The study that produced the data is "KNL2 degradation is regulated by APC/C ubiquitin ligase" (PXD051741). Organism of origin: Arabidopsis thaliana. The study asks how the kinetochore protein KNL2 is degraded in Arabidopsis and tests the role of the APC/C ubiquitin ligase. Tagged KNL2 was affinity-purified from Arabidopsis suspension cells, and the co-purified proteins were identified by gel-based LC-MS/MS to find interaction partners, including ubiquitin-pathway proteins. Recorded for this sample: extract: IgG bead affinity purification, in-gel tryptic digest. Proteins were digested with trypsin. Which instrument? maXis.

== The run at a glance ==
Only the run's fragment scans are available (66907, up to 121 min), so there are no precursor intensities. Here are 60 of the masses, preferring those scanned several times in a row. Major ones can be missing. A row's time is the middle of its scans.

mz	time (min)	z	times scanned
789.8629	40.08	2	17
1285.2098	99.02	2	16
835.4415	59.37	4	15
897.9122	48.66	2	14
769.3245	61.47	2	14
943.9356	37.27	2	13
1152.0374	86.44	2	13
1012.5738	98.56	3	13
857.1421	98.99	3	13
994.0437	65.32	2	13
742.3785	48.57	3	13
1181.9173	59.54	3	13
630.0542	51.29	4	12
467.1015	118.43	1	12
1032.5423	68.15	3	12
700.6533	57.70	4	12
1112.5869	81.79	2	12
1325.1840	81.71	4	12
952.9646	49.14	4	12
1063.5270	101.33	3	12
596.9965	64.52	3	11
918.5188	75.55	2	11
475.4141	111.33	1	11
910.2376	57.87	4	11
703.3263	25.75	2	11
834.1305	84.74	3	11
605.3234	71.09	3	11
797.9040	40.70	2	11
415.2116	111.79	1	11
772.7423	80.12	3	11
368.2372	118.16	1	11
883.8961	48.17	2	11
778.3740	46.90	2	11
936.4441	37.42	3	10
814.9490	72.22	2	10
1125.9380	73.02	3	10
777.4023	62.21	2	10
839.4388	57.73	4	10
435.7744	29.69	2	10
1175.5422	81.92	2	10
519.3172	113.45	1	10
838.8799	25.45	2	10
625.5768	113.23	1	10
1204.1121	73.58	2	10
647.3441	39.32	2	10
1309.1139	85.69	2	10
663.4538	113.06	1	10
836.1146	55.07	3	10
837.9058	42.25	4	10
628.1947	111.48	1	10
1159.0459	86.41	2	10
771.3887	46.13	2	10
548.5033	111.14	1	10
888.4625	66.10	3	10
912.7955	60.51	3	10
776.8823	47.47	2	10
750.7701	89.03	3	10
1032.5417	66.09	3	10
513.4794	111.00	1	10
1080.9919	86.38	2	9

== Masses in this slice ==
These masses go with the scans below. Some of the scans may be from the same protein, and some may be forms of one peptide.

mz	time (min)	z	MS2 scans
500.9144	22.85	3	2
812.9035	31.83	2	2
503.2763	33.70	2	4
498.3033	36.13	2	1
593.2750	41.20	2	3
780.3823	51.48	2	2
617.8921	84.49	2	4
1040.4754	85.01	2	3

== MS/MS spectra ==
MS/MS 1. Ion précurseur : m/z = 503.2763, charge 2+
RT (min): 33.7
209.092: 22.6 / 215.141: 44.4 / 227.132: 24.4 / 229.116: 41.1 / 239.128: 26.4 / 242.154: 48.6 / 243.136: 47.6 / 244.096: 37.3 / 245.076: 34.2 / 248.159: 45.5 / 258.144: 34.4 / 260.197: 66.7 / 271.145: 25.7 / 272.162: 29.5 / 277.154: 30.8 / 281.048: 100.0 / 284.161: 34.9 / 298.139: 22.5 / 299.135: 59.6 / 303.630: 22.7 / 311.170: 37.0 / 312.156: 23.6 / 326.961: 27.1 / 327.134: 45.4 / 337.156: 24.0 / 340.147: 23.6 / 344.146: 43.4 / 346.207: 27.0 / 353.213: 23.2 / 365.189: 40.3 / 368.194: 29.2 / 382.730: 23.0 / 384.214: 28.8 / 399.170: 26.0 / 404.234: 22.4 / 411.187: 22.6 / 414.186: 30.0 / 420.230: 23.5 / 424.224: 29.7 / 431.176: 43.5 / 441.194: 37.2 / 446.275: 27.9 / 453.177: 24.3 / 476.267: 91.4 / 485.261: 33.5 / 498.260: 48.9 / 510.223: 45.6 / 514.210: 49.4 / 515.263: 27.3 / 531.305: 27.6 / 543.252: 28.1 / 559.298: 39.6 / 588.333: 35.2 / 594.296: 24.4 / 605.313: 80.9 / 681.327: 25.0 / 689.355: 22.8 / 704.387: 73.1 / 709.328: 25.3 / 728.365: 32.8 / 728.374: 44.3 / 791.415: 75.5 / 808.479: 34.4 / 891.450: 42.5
Labelled peaks: 248.159 [y(2) +TK]; 476.267 [y(4) +DL]; 605.313 [y(5) +E]; 704.387 [y(6) +V]; 791.415 [y(7) +S]; 215.141 [b(2) +LT]; 284.161 [b(3)-H2O]
Peptide: LTSVEDLTK
Confidence in the match: 99%
Not ruled out: none
From: hypothetical protein (AT9943_LOCUS2421, A0A7G2DTN6)

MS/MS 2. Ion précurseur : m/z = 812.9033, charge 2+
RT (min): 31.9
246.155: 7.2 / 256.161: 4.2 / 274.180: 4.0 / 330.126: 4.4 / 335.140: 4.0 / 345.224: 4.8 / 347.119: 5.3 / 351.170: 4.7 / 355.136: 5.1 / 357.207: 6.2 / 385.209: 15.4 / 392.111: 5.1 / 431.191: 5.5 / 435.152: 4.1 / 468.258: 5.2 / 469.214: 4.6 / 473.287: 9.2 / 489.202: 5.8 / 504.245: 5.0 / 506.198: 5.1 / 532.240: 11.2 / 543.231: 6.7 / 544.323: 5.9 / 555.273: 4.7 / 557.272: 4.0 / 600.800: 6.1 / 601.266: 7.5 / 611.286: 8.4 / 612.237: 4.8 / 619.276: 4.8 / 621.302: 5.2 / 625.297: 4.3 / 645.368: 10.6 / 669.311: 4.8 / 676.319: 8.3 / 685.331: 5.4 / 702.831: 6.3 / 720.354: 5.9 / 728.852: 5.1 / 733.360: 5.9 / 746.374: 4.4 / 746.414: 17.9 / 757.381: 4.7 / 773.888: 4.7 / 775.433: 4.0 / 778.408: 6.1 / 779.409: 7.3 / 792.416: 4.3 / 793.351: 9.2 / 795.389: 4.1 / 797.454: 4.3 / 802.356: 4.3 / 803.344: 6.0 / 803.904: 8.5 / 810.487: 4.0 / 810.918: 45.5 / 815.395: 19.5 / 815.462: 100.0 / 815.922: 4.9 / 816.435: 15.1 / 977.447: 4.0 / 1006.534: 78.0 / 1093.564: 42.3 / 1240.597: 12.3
Labelled peaks: 246.155 [y(2) +AR]; 345.224 [y(3) +V]; 473.287 [y(4) +Q]; 544.323 [y(5) +A]; 645.368 [y(6) +T]; 746.414 [y(7) +T]; 1006.534 [y(9) +PY]; 1093.564 [y(10) +S]; 1240.597 [y(11) +M(ox)]; 685.331 [y(12)²⁺ +E]; 256.161 [b(3) +ALA]; 385.209 [b(4) +E]; 532.240 [b(5) +M(ox)]; 619.276 [b(6) +S]; 676.319 [y(12)-H2O²⁺]; 555.273 [b(6)-CH4SO]; 601.266 [b(6)-H2O]; 815.395 [b(8)-CH4SO]; 504.245 [a(5)]; 803.904 [precursor-H2O²⁺]; 435.152 [int AEM(ox)S]
Peptide: ALAEM(ox)SPYTTAQVAR
Confidence in the match: 99%
Not ruled out: none
From: hypothetical protein (AT9943_LOCUS2421, A0A7G2DTN6)

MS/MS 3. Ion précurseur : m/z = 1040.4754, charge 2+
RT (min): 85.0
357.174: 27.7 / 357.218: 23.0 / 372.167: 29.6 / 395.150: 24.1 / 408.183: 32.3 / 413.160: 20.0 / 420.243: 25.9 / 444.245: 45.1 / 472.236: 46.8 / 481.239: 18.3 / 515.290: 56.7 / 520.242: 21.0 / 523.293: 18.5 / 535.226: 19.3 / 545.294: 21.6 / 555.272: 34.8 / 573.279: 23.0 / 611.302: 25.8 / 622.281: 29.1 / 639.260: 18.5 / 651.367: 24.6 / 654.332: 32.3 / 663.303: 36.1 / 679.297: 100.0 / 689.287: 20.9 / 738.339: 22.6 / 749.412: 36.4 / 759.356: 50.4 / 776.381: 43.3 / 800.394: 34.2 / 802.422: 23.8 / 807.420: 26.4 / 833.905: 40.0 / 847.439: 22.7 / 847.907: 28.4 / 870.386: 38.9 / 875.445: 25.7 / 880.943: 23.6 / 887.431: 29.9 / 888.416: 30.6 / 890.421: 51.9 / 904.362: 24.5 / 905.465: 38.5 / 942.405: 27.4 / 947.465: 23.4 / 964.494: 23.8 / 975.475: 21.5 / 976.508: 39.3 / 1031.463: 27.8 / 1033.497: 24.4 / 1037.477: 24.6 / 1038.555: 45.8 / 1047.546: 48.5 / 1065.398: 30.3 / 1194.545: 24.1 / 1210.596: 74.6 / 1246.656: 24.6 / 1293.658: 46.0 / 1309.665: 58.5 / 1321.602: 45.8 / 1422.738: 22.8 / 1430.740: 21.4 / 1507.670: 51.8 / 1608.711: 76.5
Labelled peaks: 800.394 [y(6)]; 1321.602 [y(10)]; 1507.670 [y(12) +GE]; 1608.711 [y(13) +T]; 472.236 [b(5)]; 573.279 [b(6) +T]; 759.356 [b(8) +GE]; 555.272 [b(6)-H2O]; 870.386 [b(9)-H2O]; 444.245 [a(5)]; 545.294 [a(6)]; 1031.463 [precursor-H2O²⁺]
Peptide: SLGDVTGEEFNMFMDFLK
Confidence in the match: 60%
Not ruled out: none
From: hypothetical protein (AT9943_LOCUS2421, A0A7G2DTN6), if the peptide is right

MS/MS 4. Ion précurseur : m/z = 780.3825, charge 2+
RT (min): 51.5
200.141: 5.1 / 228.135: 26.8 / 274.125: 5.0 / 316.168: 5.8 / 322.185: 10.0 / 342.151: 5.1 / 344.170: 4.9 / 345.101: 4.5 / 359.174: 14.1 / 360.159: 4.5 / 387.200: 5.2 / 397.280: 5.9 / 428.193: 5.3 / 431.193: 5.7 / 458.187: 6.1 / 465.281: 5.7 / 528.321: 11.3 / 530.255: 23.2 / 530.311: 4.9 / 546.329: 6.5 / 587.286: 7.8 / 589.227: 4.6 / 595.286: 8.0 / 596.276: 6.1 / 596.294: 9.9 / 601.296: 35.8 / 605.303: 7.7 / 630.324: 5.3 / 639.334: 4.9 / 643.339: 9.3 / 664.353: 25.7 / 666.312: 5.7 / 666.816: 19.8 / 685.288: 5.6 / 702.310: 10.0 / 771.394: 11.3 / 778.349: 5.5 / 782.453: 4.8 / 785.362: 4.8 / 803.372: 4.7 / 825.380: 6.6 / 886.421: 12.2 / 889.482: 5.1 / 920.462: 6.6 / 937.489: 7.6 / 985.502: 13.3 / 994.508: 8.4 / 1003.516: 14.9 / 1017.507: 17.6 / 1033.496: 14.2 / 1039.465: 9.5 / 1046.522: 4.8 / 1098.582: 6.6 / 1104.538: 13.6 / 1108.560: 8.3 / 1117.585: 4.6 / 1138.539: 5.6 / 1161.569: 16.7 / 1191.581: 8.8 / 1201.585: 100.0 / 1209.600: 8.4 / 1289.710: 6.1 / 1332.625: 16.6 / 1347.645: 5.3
Labelled peaks: 530.255 [y(4)]; 643.339 [y(5) +L]; 771.394 [y(6) +Q]; 886.421 [y(7) +D]; 1033.496 [y(8) +F]; 1104.538 [y(9) +A]; 1201.585 [y(10) +P]; 601.296 [y(10)²⁺]; 1332.625 [y(11) +M]; 666.816 [y(11)²⁺]; 228.135 [b(2) +NI]; 359.174 [b(3) +M]; 342.151 [b(3)-NH3]; 200.141 [a(2)]; 316.168 [int PAF]; 431.193 [int PAFD]
Peptide: NIMPAFDQLPEER
Confidence in the match: 99%
Not ruled out: none
From: hypothetical protein (AT9943_LOCUS2421, A0A7G2DTN6)

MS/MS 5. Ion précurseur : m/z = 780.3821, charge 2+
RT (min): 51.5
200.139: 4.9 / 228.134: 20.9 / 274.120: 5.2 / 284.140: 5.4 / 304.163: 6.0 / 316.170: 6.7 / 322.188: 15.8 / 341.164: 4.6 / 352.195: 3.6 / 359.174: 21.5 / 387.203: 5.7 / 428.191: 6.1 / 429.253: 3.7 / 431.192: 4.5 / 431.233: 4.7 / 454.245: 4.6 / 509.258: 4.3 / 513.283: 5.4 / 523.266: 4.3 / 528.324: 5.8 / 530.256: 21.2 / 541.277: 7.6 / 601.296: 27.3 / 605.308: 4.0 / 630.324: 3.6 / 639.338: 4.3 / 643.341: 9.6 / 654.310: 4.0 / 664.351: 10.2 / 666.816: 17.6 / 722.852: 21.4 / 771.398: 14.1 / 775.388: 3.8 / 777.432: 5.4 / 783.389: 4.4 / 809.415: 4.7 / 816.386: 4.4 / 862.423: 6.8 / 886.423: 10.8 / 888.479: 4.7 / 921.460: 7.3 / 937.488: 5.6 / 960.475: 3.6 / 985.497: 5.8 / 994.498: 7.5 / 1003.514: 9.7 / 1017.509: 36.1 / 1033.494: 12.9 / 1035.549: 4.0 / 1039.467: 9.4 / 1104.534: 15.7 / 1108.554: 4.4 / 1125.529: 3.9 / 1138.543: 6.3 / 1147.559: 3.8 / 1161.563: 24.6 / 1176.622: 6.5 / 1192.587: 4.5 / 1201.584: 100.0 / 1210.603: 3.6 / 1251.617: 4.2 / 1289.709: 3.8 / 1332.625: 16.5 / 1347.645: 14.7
The same precursor as scan 4 and at about the same time. Recurring here: scan 4's y(6), y(7), y(8), y(9), y(10), y(10)²⁺, y(11) and y(11)²⁺.
Labelled peaks: 304.163 [y(2) +ER]; 530.256 [y(4) +PE]; 643.341 [y(5) +L]; 771.398 [y(6) +Q]; 886.423 [y(7) +D]; 1033.494 [y(8) +F]; 1104.534 [y(9) +A]; 1201.584 [y(10) +P]; 601.296 [y(10)²⁺]; 1332.625 [y(11) +M]; 666.816 [y(11)²⁺]; 228.134 [b(2) +NI]; 359.174 [b(3) +M]; 341.164 [b(3)-H2O]; 509.258 [b(5)-H2O]; 200.139 [a(2)]; 431.192 [int PAFD]
Peptide: NIMPAFDQLPEER
Confidence in the match: 99%
Not ruled out: none
From: hypothetical protein (AT9943_LOCUS2421, A0A7G2DTN6)

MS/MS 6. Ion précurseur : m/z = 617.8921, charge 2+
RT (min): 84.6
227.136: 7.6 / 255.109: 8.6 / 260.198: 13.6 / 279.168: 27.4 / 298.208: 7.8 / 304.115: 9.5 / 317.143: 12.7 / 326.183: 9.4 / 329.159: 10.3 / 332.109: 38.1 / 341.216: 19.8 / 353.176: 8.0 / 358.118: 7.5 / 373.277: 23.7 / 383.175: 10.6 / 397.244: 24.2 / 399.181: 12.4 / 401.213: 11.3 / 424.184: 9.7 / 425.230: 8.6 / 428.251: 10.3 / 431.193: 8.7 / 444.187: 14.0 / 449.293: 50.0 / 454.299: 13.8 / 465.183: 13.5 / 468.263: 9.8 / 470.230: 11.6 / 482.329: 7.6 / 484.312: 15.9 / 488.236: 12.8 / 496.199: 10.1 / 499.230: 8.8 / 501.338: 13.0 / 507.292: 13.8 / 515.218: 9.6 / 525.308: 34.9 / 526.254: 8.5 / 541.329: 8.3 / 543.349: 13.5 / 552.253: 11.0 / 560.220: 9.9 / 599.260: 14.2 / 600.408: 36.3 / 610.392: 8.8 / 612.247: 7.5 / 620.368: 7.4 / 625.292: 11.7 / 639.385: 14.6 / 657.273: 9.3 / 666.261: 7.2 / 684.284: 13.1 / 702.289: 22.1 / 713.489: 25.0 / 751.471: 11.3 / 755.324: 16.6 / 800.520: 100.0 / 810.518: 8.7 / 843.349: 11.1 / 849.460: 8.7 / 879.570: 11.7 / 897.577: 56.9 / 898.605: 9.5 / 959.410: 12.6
Labelled peaks: 260.198 [y(2) +LK]; 373.277 [y(3) +L]; 501.338 [y(4) +Q]; 600.408 [y(5) +V]; 713.489 [y(6) +I]; 800.520 [y(7) +S]; 897.577 [y(8) +P]; 449.293 [y(8)²⁺]; 484.312 [y(4)-NH3]; 879.570 [y(8)-H2O]; 341.216 [int IVQ]; 397.244 [int PSIV]; 428.251 [int SIVQ]; 454.299 [int IVQL]
Peptide: (pyro)-QILPSIVQLLK
Confidence in the match: 99%
Not ruled out: none
From: hypothetical protein (AT9943_LOCUS2421, A0A7G2DTN6)

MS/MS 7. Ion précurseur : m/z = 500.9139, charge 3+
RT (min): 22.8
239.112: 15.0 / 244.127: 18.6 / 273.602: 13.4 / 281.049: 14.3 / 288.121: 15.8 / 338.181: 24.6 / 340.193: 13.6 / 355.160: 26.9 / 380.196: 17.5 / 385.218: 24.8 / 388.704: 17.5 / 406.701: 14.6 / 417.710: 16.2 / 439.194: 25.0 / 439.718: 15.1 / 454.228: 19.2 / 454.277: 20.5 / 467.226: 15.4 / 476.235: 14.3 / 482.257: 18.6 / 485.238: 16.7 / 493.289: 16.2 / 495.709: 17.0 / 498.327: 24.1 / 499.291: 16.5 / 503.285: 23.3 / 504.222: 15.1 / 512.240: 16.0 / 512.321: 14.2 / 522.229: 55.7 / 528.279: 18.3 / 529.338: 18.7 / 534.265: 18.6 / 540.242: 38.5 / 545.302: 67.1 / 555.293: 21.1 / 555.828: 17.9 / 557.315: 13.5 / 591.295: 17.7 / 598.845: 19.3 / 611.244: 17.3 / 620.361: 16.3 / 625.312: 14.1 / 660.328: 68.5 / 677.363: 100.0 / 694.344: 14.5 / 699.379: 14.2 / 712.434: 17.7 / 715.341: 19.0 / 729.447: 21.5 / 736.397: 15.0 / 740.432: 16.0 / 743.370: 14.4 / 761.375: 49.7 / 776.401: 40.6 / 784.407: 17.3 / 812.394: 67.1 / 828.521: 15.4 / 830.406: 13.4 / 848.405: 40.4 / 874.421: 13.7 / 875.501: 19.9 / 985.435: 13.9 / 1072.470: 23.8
Labelled peaks: 545.302 [y(4)]; 660.328 [y(5) +D]; 761.375 [y(6) +T]; 848.405 [y(7) +S]; 239.112 [b(2) +HT]; 439.194 [b(4) +EA]; 540.242 [b(5) +T]; 528.279 [y(4)-NH3]; 743.370 [y(6)-H2O]; 830.406 [y(7)-H2O]; 522.229 [b(5)-H2O]; 512.240 [a(5)]
Peptide: HTEATLSTDEQIR
Confidence in the match: 99%
Not ruled out: none
From: hypothetical protein (AT9943_LOCUS2421, A0A7G2DTN6)

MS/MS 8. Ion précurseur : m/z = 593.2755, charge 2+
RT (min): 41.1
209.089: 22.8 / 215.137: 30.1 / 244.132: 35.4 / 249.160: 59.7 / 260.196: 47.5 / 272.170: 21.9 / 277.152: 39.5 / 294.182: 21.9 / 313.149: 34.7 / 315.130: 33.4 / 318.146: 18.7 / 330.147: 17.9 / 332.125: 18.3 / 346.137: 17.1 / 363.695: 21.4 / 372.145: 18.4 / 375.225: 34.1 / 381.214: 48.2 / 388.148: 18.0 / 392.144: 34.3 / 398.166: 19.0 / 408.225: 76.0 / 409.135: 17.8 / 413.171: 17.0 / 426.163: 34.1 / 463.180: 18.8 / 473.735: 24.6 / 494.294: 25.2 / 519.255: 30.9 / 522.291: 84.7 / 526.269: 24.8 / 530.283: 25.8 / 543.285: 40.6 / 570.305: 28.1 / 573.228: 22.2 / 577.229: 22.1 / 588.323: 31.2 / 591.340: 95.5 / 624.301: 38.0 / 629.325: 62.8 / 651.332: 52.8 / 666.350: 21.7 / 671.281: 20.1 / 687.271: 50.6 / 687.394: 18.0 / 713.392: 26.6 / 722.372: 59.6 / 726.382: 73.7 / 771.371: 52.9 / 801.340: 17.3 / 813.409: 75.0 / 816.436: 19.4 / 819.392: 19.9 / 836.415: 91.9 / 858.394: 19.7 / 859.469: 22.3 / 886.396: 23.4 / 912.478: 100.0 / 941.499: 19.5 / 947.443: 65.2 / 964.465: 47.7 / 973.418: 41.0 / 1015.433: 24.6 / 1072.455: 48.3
Labelled peaks: 408.225 [y(3) +FNK]; 624.301 [y(5) +SE]; 771.371 [y(6) +F]; 886.396 [y(7) +D]; 1015.433 [y(8) +E]; 1072.455 [y(9) +G]; 244.132 [y(2)-NH3]; 519.255 [y(4)-H2O]
Peptide: LGEDFSEFNK
Confidence in the match: 90%
Not ruled out: none
From: hypothetical protein (AT9943_LOCUS2421, A0A7G2DTN6)

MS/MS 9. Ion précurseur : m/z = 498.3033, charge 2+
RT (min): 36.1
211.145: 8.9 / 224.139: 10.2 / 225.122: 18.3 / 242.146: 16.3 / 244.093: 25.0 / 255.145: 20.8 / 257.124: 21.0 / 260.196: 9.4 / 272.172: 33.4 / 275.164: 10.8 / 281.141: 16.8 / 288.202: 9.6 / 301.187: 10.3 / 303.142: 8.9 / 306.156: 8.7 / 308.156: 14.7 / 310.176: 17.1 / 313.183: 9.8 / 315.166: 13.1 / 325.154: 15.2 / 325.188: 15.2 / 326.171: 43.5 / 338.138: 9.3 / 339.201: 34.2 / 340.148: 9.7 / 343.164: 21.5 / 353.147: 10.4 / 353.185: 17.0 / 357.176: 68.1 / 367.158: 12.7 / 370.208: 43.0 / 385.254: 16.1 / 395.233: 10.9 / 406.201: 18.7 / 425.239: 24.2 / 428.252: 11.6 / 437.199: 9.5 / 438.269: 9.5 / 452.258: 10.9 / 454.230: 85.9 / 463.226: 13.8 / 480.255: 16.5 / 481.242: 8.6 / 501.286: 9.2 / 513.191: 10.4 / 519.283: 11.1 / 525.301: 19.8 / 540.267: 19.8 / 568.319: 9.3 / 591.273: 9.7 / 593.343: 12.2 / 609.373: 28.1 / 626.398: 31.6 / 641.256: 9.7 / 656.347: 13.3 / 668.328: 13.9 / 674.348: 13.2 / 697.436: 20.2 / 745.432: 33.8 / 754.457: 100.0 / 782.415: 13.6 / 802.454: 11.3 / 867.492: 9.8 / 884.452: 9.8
Labelled peaks: 272.172 [y(2) +PR]; 385.254 [y(3) +I]; 626.398 [y(5) +QL]; 697.436 [y(6) +A]; 754.457 [y(7) +G]; 370.208 [b(4)]; 255.145 [y(2)-NH3]; 609.373 [y(5)-NH3]; 224.139 [b(2)-H2O]; 225.122 [b(2)-NH3]; 353.185 [b(4)-NH3]; 480.255 [b(5)-H2O]; 481.242 [b(5)-NH3]; 593.343 [b(6)-H2O]; 257.124 [int GAQ]
Peptide: QLGAQLIPR
Confidence in the match: 99%
Not ruled out: none
From: hypothetical protein (AT9943_LOCUS2421, A0A7G2DTN6)

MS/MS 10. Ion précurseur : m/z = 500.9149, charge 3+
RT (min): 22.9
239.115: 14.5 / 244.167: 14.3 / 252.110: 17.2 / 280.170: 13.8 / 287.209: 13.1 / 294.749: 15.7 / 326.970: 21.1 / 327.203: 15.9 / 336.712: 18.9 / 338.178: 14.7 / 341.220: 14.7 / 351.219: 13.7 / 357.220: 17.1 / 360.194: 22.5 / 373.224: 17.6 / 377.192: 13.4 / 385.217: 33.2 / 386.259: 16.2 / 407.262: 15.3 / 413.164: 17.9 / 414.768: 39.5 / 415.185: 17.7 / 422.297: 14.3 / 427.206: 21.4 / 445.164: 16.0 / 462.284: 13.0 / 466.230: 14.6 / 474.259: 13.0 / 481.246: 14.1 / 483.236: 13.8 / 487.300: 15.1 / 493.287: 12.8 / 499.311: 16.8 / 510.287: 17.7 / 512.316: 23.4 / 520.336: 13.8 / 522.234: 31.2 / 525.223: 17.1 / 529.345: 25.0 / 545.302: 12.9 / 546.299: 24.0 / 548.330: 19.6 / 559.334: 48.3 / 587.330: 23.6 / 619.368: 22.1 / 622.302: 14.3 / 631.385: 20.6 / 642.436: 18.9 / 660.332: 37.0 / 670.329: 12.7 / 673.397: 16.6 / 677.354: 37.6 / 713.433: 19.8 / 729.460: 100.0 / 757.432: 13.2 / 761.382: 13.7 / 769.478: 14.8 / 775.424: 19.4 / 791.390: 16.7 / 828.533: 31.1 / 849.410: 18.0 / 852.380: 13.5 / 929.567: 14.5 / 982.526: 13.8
The same precursor as scan 7 and at about the same time. Shared peaks include scan 7's b(2), y(4), y(5) and y(6).
Labelled peaks: 545.302 [y(4)]; 660.332 [y(5) +D]; 761.382 [y(6) +T]; 481.246 [y(8)²⁺ +LS]; 239.115 [b(2) +HT]; 522.234 [b(5)-H2O]
Peptide: HTEATLSTDEQIR
Confidence in the match: 90%
Not ruled out: none
From: hypothetical protein (AT9943_LOCUS2421, A0A7G2DTN6)

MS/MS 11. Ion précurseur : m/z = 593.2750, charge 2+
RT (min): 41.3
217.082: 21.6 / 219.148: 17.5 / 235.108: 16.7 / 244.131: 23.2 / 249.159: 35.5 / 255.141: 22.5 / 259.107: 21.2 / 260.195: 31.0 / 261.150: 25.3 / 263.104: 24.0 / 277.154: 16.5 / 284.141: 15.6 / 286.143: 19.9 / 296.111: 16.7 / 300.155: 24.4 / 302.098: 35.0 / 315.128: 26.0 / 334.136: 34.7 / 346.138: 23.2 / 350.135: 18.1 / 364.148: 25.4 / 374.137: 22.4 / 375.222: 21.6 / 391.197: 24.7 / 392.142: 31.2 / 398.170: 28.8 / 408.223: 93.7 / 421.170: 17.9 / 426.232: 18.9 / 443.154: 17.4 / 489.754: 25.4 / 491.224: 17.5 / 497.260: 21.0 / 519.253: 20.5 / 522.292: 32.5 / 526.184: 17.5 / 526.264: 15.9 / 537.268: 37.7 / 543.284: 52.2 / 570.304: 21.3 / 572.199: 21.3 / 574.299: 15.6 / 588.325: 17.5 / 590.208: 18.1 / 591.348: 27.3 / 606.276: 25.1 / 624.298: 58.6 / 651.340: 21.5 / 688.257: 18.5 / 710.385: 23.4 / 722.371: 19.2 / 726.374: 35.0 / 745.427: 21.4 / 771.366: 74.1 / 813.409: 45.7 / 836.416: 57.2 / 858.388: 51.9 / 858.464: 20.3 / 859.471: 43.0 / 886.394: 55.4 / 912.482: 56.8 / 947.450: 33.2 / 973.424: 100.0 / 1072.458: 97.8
Same precursor as scan 8 and at about the same time. Shared peaks include that scan's y(3), y(5), y(6), y(7) and y(9).
Labelled peaks: 408.223 [y(3) +FNK]; 537.268 [y(4) +E]; 624.298 [y(5) +S]; 771.366 [y(6) +F]; 886.394 [y(7) +D]; 1072.458 [y(9) +GE]; 300.155 [b(3) +LGE]; 244.131 [y(2)-NH3]; 391.197 [y(3)-NH3]; 519.253 [y(4)-H2O]; 302.098 [int GED]; 346.138 [int FSE-H2O]; 350.135 [int DFS]; 364.148 [int FSE]
Peptide: LGEDFSEFNK
Confidence in the match: 99%
Not ruled out: none
From: hypothetical protein (AT9943_LOCUS2421, A0A7G2DTN6)

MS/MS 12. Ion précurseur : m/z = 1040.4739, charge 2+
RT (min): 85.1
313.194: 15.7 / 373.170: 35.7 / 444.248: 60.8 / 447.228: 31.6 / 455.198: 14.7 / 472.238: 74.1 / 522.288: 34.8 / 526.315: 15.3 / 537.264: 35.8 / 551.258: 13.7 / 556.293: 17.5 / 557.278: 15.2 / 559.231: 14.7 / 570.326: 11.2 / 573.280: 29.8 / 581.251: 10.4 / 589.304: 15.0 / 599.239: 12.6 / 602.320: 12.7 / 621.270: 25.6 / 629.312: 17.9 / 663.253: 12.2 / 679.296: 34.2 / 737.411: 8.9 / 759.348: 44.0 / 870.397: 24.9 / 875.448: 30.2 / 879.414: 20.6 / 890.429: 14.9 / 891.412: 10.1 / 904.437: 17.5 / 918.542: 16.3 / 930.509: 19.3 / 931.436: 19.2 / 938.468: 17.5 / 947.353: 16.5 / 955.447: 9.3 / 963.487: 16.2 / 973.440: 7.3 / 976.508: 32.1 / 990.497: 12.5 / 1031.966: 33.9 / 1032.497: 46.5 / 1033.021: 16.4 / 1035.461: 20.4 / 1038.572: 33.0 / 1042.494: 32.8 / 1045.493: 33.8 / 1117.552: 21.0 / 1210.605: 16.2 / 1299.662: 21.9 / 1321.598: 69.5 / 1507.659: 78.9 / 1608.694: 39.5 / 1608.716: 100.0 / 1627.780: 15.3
Labelled peaks: 522.288 [y(4)]; 931.436 [y(7) +MFM]; 1045.493 [y(8) +N]; 1321.598 [y(10) +EF]; 1507.659 [y(12) +GE]; 1608.716 [y(13) +T]; 373.170 [b(4)]; 472.238 [b(5) +V]; 573.280 [b(6) +T]; 759.348 [b(8) +GE]; 1035.461 [b(10) +EF]; 870.397 [b(9)-H2O]; 1031.966 [precursor-NH3²⁺]
Peptide: SLGDVTGEEFNMFMDFLK
Confidence in the match: 90%
Not ruled out: none
From: hypothetical protein (AT9943_LOCUS2421, A0A7G2DTN6)

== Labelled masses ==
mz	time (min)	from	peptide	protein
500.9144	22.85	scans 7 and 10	HTEATLSTDEQIR	hypothetical protein (A0A7G2DTN6)
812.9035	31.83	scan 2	ALAEM(ox)SPYTTAQVAR	hypothetical protein (A0A7G2DTN6)
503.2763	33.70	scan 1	LTSVEDLTK	hypothetical protein (A0A7G2DTN6)
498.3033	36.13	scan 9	QLGAQLIPR	hypothetical protein (A0A7G2DTN6)
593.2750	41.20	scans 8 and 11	LGEDFSEFNK	hypothetical protein (A0A7G2DTN6)
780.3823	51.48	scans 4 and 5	NIMPAFDQLPEER	hypothetical protein (A0A7G2DTN6)
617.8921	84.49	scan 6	(pyro)-QILPSIVQLLK	hypothetical protein (A0A7G2DTN6)
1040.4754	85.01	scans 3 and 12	SLGDVTGEEFNMFMDFLK	hypothetical protein (A0A7G2DTN6)

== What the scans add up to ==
- Scans 1, 2, 4, 5, 6, 7, 8, 9, 10, 11 and 12: 8 peptides of hypothetical protein (AT9943_LOCUS2421, A0A7G2DTN6). These scans cover residues 50-58, 148-160, 196-213, 282-294, 301-326, 378-387 and 393-401 of its 576 residues. Scan 3 may belong here too.